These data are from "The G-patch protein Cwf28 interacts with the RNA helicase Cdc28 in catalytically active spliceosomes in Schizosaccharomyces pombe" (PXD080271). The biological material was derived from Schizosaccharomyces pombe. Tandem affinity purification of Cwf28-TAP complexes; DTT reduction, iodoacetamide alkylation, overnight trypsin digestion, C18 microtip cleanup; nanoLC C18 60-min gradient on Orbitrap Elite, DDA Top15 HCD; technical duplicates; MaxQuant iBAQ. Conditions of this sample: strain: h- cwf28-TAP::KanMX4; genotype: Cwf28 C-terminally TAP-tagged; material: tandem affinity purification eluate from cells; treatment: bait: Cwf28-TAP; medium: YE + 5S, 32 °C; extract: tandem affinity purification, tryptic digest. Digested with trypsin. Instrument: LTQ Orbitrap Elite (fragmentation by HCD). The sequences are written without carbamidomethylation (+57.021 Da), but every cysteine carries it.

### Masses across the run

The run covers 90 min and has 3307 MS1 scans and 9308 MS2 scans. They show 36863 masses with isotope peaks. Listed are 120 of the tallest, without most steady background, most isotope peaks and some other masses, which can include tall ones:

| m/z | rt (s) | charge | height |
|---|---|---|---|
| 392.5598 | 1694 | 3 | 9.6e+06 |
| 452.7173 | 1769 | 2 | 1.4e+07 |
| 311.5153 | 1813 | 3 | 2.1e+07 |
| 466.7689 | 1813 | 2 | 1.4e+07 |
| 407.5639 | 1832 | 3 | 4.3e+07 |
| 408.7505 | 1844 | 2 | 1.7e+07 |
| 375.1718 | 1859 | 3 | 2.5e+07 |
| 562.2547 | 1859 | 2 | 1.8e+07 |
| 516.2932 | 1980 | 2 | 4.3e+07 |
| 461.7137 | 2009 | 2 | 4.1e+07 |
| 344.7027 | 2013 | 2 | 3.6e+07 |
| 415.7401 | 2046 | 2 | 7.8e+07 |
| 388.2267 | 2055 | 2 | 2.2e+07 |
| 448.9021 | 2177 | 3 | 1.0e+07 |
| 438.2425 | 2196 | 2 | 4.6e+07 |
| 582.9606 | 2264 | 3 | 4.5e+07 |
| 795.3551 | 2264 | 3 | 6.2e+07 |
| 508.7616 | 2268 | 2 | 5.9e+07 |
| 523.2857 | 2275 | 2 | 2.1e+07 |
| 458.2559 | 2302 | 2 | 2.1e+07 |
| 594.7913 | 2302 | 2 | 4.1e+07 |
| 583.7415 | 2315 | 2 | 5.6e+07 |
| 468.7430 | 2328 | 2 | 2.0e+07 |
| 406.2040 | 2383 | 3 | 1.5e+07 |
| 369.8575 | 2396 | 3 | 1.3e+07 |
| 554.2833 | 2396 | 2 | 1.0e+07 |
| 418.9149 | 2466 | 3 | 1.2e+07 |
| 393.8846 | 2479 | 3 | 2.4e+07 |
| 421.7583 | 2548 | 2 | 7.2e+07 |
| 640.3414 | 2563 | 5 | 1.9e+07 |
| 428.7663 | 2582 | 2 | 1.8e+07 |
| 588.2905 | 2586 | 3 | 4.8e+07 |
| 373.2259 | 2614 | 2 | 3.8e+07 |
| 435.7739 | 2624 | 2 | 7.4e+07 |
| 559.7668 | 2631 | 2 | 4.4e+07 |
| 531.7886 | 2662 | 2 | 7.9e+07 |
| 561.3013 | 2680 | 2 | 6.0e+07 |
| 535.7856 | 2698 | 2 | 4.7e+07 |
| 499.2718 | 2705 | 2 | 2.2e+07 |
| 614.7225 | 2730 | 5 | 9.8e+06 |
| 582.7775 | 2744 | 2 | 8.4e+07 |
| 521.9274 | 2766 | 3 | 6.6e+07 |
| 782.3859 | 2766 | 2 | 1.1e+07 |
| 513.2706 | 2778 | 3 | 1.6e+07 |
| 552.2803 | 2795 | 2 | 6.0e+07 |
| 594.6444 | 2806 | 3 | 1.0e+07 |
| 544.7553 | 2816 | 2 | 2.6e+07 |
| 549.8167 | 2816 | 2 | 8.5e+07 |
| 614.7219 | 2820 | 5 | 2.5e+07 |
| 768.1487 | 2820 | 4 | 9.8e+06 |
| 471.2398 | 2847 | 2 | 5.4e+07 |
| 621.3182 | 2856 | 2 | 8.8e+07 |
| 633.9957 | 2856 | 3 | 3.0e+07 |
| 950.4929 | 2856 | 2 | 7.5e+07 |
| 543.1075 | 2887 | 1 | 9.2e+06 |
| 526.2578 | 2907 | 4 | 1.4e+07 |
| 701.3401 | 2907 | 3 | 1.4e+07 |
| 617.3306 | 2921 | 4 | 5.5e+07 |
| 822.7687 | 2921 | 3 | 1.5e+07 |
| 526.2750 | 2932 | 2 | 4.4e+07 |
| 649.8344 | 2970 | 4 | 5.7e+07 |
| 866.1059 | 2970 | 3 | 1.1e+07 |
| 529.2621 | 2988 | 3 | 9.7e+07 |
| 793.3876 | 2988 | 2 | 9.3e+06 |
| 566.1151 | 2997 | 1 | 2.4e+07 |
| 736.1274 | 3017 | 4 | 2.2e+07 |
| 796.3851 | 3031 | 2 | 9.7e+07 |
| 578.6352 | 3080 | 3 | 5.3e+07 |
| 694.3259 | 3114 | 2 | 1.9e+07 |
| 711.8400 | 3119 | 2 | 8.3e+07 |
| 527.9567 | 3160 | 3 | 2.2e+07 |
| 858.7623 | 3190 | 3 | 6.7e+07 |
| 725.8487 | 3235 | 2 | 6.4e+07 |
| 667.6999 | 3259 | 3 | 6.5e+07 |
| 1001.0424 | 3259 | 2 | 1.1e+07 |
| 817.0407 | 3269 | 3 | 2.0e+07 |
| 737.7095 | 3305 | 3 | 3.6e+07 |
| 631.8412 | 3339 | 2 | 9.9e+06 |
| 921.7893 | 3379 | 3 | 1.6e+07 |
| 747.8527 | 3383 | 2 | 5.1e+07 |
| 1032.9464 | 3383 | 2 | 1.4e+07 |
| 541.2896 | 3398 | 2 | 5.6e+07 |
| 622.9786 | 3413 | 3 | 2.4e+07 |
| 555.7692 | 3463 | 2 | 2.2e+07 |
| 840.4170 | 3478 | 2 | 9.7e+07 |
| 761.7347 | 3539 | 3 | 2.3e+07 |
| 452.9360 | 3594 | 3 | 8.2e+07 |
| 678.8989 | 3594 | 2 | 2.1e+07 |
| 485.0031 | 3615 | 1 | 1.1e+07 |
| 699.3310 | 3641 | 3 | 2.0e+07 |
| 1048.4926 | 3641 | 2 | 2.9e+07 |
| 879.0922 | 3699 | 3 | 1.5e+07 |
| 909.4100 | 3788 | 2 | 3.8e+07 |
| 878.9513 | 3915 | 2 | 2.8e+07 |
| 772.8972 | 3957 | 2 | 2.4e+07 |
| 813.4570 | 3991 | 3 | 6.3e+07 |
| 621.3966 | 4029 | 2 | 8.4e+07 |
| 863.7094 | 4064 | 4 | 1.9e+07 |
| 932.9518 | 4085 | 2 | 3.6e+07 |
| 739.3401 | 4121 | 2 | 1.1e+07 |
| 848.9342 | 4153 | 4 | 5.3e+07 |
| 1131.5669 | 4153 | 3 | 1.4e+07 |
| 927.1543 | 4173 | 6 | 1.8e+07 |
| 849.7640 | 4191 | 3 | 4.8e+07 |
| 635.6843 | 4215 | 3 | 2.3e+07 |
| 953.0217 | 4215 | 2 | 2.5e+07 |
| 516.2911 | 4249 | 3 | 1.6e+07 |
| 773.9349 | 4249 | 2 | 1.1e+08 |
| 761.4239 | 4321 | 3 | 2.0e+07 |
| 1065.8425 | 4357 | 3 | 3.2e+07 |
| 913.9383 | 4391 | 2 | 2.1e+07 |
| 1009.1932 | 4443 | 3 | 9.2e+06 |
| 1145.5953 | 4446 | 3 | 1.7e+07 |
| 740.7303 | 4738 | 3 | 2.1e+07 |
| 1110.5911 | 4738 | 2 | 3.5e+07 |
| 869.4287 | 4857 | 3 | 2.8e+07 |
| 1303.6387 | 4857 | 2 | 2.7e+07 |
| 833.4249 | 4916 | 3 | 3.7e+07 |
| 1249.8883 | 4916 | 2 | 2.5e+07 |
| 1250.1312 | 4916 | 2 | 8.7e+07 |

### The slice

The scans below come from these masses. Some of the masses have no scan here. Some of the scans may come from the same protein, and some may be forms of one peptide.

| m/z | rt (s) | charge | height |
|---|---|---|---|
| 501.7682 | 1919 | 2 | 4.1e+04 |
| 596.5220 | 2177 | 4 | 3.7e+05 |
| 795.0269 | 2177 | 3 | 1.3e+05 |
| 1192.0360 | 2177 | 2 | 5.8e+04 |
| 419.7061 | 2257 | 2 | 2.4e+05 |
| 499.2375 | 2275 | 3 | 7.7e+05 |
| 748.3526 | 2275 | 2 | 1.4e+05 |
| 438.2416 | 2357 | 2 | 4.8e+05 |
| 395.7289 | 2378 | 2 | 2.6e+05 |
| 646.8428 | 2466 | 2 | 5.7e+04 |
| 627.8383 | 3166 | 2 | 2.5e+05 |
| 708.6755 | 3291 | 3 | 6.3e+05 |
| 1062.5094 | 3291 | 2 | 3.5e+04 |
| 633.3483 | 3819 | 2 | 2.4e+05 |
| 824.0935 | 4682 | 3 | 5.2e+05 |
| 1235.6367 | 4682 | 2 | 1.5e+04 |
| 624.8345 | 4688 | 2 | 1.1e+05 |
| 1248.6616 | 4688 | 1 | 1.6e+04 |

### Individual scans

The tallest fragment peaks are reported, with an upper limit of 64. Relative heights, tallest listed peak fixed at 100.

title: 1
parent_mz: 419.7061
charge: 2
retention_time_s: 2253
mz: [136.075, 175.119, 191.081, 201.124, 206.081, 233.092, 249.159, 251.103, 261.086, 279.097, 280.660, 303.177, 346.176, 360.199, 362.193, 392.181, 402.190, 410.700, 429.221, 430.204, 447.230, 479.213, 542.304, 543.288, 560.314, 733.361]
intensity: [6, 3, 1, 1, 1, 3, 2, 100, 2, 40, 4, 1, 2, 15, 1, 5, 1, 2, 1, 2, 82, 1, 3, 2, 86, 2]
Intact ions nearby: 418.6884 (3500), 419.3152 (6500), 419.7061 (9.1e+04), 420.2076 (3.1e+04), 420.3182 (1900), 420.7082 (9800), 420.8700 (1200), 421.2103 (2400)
Assignments: 175.119: y1 +R, 303.177: y2 +Q, 360.199: y3 +G, 447.230: y4 +S, 560.314: y5 +L, 280.660: y5^2, 362.193: y6^2 +Y, 279.097: b2 +DY, 392.181: b3 +L, 479.213: b4 +S, 429.221: y4-H2O, 430.204: y4-NH3, 542.304: y5-H2O, 543.288: y5-NH3, 261.086: b2-H2O, 251.103: a2, 410.700: p-H2O^2, 201.124: internal LS, 136.075: imm. Y
Leading candidate: DYLSGQR (confidence 99%)
Source protein: Pre-mRNA-splicing factor sap145 (sap145, Q9UUI3)

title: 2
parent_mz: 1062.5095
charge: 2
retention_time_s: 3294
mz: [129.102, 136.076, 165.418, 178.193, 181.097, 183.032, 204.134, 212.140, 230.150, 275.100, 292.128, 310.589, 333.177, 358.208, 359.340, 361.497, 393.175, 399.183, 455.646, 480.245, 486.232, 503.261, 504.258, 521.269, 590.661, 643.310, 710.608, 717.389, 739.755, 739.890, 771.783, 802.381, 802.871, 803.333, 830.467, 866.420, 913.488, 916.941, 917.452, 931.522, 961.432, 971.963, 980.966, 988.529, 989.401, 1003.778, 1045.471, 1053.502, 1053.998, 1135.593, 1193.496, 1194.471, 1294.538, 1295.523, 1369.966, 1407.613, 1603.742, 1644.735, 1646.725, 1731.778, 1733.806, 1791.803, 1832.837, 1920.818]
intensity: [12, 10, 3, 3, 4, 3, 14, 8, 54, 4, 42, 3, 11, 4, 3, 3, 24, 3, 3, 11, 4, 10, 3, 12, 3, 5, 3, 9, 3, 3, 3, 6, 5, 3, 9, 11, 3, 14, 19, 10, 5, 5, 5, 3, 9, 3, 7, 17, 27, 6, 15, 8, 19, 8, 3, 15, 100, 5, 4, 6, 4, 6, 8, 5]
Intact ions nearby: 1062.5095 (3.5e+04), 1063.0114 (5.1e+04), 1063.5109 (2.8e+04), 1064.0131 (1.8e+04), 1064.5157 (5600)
Assignments: 204.134: y2 +GK, 333.177: y3 +E, 480.245: y4 +F, 643.310: y5 +Y, 803.333: y6 +C, 989.401: y8 +GE, 1193.496: y10 +GF, 1294.538: y11 +T, 1407.613: y12 +L, 1603.742: y14 +PV, 802.381: y14^2, 866.420: y15^2 +K, 916.941: y16^2 +T, 980.966: y17^2 +Q, 292.128: b2 +YQ, 393.175: b3 +T, 521.269: b4 +K, 717.389: b6 +PV, 830.467: b7 +L, 931.522: b8 +T, 988.529: b9 +G, 1135.593: b10 +F, 129.102: y1-H2O, 971.963: y17-H2O^2, 275.100: b2-NH3, 503.261: b4-H2O, 1053.502: p-H2O^2, 1053.998: p-NH3^2, 212.140: internal TK-H2O, 230.150: internal TK, 358.208: internal QTK, 136.076: imm. Y
Leading candidate: YQTKPVLTGFGECYFEGK (confidence 99%)
Source protein: Pre-mRNA-splicing factor sap145 (sap145, Q9UUI3)

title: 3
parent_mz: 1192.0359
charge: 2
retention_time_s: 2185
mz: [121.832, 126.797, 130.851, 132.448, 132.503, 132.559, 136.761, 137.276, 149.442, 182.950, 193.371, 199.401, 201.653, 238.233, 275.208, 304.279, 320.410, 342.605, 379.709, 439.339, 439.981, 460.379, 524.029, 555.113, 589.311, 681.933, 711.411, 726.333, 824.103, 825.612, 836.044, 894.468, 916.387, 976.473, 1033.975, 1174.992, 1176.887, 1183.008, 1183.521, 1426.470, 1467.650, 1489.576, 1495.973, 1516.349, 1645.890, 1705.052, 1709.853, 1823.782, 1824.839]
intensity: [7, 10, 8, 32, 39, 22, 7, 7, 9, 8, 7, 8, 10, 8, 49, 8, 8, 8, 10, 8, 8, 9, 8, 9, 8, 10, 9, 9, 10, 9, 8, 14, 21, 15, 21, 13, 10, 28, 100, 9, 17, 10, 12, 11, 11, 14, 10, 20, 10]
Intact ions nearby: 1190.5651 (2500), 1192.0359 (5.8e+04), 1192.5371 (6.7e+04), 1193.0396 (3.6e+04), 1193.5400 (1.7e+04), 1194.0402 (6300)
Assignments: 275.208: y2 +KK, 894.468: y7, 1467.650: y12, 976.473: y16^2, 1033.975: y17^2 +D, 916.387: b8, 1489.576: b13, 1183.008: p-H2O^2, 1183.521: p-NH3^2
Leading candidate: NSDDKDQLTENNDNLYNDKK (confidence 90%)
Source protein: Pre-mRNA-splicing factor sap145 (sap145, Q9UUI3)

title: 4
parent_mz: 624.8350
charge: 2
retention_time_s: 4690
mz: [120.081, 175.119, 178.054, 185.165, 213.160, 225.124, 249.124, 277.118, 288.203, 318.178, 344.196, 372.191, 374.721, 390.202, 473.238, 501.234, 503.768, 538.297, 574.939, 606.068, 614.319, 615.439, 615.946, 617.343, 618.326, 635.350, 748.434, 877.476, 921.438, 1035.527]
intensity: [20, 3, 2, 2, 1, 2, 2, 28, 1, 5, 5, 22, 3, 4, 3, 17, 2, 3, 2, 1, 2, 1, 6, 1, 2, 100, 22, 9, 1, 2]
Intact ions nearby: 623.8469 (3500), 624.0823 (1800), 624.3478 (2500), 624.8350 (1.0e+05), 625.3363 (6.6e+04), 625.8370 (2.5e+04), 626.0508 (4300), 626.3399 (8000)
Assignments: 175.119: y1 +R, 288.203: y2 +I, 538.297: y4 +SY, 635.350: y5 +P, 318.178: y5^2, 748.434: y6 +L, 374.721: y6^2, 877.476: y7 +E, 225.124: b2 +[Gln->pyro-Glu]-QL, 372.191: b3 +F, 501.234: b4 +E, 614.319: b5 +L, 617.343: y5-H2O, 618.326: y5-NH3, 503.768: y8-H2O^2, 344.196: a3, 473.238: a4, 249.124: internal FE-CO, 277.118: internal FE, 390.202: internal LFE, 120.081: imm. F
Leading candidate: [Gln->pyro-Glu]-QLFELPSYIR (confidence 99%)
Source protein: Pre-mRNA-splicing factor sap145 (sap145, Q9UUI3)

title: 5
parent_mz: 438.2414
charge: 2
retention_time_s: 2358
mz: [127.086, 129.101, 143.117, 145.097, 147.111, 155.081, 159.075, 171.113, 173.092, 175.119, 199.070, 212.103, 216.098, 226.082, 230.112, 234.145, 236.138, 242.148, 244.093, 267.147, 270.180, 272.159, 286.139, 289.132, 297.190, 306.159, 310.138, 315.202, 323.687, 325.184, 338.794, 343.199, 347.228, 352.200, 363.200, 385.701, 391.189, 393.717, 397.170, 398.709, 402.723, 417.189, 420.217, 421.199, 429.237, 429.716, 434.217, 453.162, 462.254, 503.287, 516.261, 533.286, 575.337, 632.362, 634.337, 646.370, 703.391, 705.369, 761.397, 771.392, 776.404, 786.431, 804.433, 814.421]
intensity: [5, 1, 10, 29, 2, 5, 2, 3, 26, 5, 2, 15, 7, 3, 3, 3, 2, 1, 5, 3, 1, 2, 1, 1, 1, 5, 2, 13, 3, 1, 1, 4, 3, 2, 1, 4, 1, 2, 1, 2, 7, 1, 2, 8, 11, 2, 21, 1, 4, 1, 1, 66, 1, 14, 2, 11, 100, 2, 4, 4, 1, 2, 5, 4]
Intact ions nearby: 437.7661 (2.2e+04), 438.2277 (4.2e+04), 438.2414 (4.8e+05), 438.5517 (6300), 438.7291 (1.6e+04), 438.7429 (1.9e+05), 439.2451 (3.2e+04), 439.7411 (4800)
Assignments: 175.119: y1 +R, 306.159: y2 +M, 434.217: y3 +Q, 533.286: y4 +V, 267.147: y4^2, 646.370: y5 +I, 323.687: y5^2, 703.391: y6 +G, 352.200: y6^2, 804.433: y7 +T, 402.723: y7^2, 173.092: b2 +AT, 230.112: b3 +G, 343.199: b4 +I, 289.132: y2-NH3, 417.189: y3-NH3, 516.261: y4-NH3, 786.431: y7-H2O, 393.717: y7-H2O^2, 155.081: b2-H2O, 212.103: b3-H2O, 325.184: b4-H2O, 145.097: a2, 315.202: a4, 429.237: p-H2O^2, 143.117: internal GI-CO, 159.075: internal TG, 171.113: internal GI, 270.180: internal GIV, 272.159: internal TGI
Leading candidate: ATGIVQMR (confidence 99%)
Source protein: Pre-mRNA-splicing factor sap145 (sap145, Q9UUI3)

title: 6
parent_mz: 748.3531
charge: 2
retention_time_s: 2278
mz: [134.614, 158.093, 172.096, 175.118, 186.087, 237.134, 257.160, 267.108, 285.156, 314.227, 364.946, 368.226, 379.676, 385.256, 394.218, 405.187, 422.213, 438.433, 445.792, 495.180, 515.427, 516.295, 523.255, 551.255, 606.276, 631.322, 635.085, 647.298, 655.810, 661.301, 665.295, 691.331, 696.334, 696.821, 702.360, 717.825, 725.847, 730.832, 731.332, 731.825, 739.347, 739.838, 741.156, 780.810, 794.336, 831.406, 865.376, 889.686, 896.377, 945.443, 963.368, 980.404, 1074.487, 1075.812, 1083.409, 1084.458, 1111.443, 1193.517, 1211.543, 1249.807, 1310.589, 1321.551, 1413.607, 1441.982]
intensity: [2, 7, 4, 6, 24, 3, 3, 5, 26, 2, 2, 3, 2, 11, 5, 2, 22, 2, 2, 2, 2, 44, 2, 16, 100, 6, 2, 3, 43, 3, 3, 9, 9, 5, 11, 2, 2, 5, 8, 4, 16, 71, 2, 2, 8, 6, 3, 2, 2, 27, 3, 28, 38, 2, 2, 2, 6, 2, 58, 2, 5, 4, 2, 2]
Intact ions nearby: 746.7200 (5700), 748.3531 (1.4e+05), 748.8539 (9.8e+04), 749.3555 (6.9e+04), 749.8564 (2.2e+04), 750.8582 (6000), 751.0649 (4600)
Assignments: 175.118: y1 +R, 385.256: y3 +PL, 516.295: y4 +M, 631.322: y5 +D, 702.360: y6 +A, 831.406: y7 +E, 945.443: y8 +N, 1074.487: y9 +E, 1211.543: y10 +H, 606.276: y10^2, 655.810: y11^2 +V, 691.331: y12^2 +A, 186.087: b2 +NA, 285.156: b3 +V, 422.213: b4 +H, 551.255: b5 +E, 665.295: b6 +N, 794.336: b7 +E, 865.376: b8 +A, 980.404: b9 +D, 1111.443: b10 +M, 368.226: y3-NH3, 405.187: b4-NH3, 158.093: a2, 257.160: a3, 394.218: a4, 739.347: p-H2O^2, 739.838: p-NH3^2, 237.134: internal VH, 267.108: internal HE
Leading candidate: NAVHENEADMPLR (confidence 99%)
Source protein: Pre-mRNA-splicing factor sap145 (sap145, Q9UUI3)

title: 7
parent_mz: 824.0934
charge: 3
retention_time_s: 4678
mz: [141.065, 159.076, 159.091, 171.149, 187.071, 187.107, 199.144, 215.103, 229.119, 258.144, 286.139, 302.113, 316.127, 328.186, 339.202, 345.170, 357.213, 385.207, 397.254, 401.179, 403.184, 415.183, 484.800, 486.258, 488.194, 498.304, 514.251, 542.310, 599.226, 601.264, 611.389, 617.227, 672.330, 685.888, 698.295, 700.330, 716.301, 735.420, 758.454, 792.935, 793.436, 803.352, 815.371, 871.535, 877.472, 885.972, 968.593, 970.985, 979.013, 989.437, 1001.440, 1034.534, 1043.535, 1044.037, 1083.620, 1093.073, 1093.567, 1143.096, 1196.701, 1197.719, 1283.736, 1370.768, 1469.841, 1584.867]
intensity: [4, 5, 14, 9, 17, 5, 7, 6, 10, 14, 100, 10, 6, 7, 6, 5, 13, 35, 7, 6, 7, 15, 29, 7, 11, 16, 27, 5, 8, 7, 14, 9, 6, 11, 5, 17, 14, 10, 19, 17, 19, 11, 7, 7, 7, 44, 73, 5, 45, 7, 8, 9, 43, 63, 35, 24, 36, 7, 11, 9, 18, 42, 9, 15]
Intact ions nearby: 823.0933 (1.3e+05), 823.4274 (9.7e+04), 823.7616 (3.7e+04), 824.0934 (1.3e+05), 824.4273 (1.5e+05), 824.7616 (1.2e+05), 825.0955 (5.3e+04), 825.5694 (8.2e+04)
Assignments: 397.254: y3 +HLK, 498.304: y4 +T, 611.389: y5 +L, 758.454: y6 +F, 871.535: y7 +L, 968.593: y8 +P, 484.800: y8^2, 1083.620: y9 +D, 542.310: y9^2, 1196.701: y10 +L, 1283.736: y11 +S, 1370.768: y12 +S, 685.888: y12^2, 1469.841: y13 +V, 735.420: y13^2, 1584.867: y14 +D, 792.935: y14^2, 885.972: y15^2 +W, 979.013: y16^2 +W, 1043.535: y17^2 +E, 1093.073: y18^2 +V, 187.071: b2 +AD, 286.139: b3 +V, 385.207: b4 +V, 514.251: b5 +E, 700.330: b6 +W, 1001.440: b8 +WD, 1034.534: y17-H2O^2, 159.076: a2, 258.144: a3, 357.213: a4, 486.258: a5, 672.330: a6, 171.149: internal VV-CO, 187.107: internal VS, 199.144: internal VV, 215.103: internal DV, 229.119: internal VE, 302.113: internal WD, 316.127: internal EW, 328.186: internal VVE, 401.179: internal WDV, 403.184: internal SSLD, 488.194: internal WWD, 159.091: imm. W, 793.436: y14^2 isotope, 1044.037: y17^2 isotope, 1093.567: y18^2 isotope
Leading candidate: ADVVEWWDVSSLDPLFLTHLK (confidence 99%)
Source protein: Pre-mRNA-splicing factor sap145 (sap145, Q9UUI3)

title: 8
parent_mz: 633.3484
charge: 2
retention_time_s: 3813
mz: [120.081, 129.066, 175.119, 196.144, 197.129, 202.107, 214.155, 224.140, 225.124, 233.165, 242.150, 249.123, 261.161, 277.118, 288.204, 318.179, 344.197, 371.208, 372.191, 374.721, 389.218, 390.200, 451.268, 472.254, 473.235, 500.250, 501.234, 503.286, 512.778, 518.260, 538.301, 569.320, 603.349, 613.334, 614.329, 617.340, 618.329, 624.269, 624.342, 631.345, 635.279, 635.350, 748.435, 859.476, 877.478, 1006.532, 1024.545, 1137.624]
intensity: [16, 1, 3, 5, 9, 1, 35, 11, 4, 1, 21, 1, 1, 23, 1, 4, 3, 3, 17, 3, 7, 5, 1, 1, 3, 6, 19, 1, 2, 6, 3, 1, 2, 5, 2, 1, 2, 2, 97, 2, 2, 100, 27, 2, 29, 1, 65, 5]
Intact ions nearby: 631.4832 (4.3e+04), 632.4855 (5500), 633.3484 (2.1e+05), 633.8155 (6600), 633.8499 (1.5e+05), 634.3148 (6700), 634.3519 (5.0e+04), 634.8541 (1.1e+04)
Against scan 4, this peptide measures about 17.03 Da heavier. Shared peaks include that scan's y1, y2, y4, y5, y5^2, y6, y6^2 and y7. Moved by the same mass: that scan's b2 to 242.150, b3 to 389.218, b4 to 518.260, b5 to 631.345.
Assignments: 175.119: y1 +R, 288.204: y2 +I, 451.268: y3 +Y, 538.301: y4 +S, 635.350: y5 +P, 318.179: y5^2, 748.435: y6 +L, 374.721: y6^2, 877.478: y7 +E, 1024.545: y8 +F, 512.778: y8^2, 1137.624: y9 +L, 569.320: y9^2, 242.150: b2 +QL, 389.218: b3 +F, 518.260: b4 +E, 631.345: b5 +L, 617.340: y5-H2O, 618.329: y5-NH3, 1006.532: y8-H2O, 224.140: b2-H2O, 225.124: b2-NH3, 371.208: b3-H2O, 372.191: b3-NH3, 500.250: b4-H2O, 501.234: b4-NH3, 613.334: b5-H2O, 214.155: a2, 603.349: a5, 624.342: p-H2O^2, 233.165: internal LF-CO, 249.123: internal FE-CO, 261.161: internal LF, 277.118: internal FE, 390.200: internal LFE, 503.286: internal LFEL, 120.081: imm. F
Leading candidate: QLFELPSYIR (confidence 99%)
Source protein: Pre-mRNA-splicing factor sap145 (sap145, Q9UUI3)

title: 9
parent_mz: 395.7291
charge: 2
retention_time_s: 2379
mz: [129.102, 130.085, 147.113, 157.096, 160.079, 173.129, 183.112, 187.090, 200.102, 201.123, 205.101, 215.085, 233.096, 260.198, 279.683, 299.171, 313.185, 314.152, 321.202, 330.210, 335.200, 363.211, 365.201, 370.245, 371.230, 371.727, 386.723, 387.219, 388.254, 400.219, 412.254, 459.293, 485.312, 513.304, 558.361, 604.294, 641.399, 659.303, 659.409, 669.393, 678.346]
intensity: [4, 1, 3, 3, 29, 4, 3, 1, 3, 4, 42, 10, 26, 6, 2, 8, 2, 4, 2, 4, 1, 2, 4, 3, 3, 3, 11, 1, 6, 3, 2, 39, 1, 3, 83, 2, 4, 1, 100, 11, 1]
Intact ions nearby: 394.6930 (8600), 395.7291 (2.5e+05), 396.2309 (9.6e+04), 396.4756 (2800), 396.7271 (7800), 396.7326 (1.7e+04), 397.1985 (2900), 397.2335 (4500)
Assignments: 147.113: y1 +K, 260.198: y2 +L, 388.254: y3 +Q, 459.293: y4 +A, 558.361: y5 +V, 279.683: y5^2, 659.409: y6 +T, 330.210: y6^2, 233.096: b2 +MT, 129.102: y1-H2O, 130.085: y1-NH3, 370.245: y3-H2O, 371.230: y3-NH3, 641.399: y6-H2O, 321.202: y6-H2O^2, 215.085: b2-H2O, 314.152: b3-H2O, 205.101: a2, 386.723: p-H2O^2, 387.219: p-NH3^2, 173.129: internal TV-CO, 183.112: internal TV-H2O, 200.102: internal AQ, 201.123: internal TV, 299.171: internal VAQ, 313.185: internal AQL, 400.219: internal TVAQ, 412.254: internal VAQL
Leading candidate: MTVAQLK (confidence 99%)
Source protein: Pre-mRNA-splicing factor sap145 (sap145, Q9UUI3)

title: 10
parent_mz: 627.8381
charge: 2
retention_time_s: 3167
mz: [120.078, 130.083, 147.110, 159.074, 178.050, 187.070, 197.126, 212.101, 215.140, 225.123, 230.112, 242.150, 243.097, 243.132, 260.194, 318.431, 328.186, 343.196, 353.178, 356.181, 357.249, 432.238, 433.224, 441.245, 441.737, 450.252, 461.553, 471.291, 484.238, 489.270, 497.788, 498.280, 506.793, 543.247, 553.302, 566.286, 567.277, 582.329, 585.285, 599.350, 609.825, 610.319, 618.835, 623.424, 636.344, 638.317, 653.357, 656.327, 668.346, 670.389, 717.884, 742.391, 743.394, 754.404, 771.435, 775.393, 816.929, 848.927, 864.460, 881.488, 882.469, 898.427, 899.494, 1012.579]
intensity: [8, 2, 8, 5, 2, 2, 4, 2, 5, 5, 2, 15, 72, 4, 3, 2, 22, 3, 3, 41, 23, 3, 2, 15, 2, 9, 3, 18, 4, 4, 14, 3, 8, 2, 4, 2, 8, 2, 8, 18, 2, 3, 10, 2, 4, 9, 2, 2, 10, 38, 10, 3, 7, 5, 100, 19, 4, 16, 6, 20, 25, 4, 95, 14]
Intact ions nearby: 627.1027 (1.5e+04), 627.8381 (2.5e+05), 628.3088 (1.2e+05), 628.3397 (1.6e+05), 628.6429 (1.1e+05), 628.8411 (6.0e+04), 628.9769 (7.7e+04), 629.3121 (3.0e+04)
Assignments: 147.110: y1 +K, 260.194: y2 +L, 357.249: y3 +P, 471.291: y4 +N, 599.350: y5 +Q, 670.389: y6 +A, 771.435: y7 +T, 899.494: y8 +Q, 450.252: y8^2, 1012.579: y9 +I, 506.793: y9^2, 243.097: b2 +[Acetyl]-AE, 356.181: b3 +I, 484.238: b4 +Q, 585.285: b5 +T, 656.327: b6 +A, 898.427: b8 +QN, 582.329: y5-NH3, 653.357: y6-NH3, 754.404: y7-NH3, 881.488: y8-H2O, 882.469: y8-NH3, 441.245: y8-H2O^2, 441.737: y8-NH3^2, 497.788: y9-H2O^2, 498.280: y9-NH3^2, 567.277: b5-H2O, 638.317: b6-H2O, 328.186: a3, 618.835: p-H2O^2, 212.101: internal NP, 215.140: internal EI-CO, 225.123: internal EI-H2O, 230.112: internal QT, 242.150: internal IQ, 243.132: internal EI, 343.196: internal IQT
Leading candidate: [Acetyl]-AEIQTAQNPLK (confidence 99%)
Source protein: Pre-mRNA-splicing factor sap145 (sap145, Q9UUI3)

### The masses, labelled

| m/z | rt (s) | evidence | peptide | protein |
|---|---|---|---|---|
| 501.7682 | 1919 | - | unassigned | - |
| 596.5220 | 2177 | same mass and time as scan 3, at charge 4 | NSDDKDQLTENNDNLYNDKK | sap145 |
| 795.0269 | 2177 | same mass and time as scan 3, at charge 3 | NSDDKDQLTENNDNLYNDKK | sap145 |
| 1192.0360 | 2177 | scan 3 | NSDDKDQLTENNDNLYNDKK | sap145 |
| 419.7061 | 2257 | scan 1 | DYLSGQR | sap145 |
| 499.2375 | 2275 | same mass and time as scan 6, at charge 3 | NAVHENEADMPLR | sap145 |
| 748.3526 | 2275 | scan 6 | NAVHENEADMPLR | sap145 |
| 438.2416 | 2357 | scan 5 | ATGIVQMR | sap145 |
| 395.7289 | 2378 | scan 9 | MTVAQLK | sap145 |
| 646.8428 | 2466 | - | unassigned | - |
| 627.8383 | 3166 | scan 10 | [Acetyl]-AEIQTAQNPLK | sap145 |
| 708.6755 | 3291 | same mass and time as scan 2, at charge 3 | YQTKPVLTGFGECYFEGK | sap145 |
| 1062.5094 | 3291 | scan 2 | YQTKPVLTGFGECYFEGK | sap145 |
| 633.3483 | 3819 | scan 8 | QLFELPSYIR | sap145 |
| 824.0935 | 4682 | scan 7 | ADVVEWWDVSSLDPLFLTHLK | sap145 |
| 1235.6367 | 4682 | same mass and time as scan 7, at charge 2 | ADVVEWWDVSSLDPLFLTHLK | sap145 |
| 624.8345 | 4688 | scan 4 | [Gln->pyro-Glu]-QLFELPSYIR | sap145 |
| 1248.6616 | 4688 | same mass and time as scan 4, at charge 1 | [Gln->pyro-Glu]-QLFELPSYIR | sap145 |

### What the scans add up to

- Scans 1, 2, 3, 4, 5, 6, 7, 8, 9 and 10: 9 peptides of Pre-mRNA-splicing factor sap145 (sap145, Q9UUI3). These scans cover residues 2-12, 55-74, 171-177, 183-203, 220-226, 231-261 and 289-306 of its 585 residues.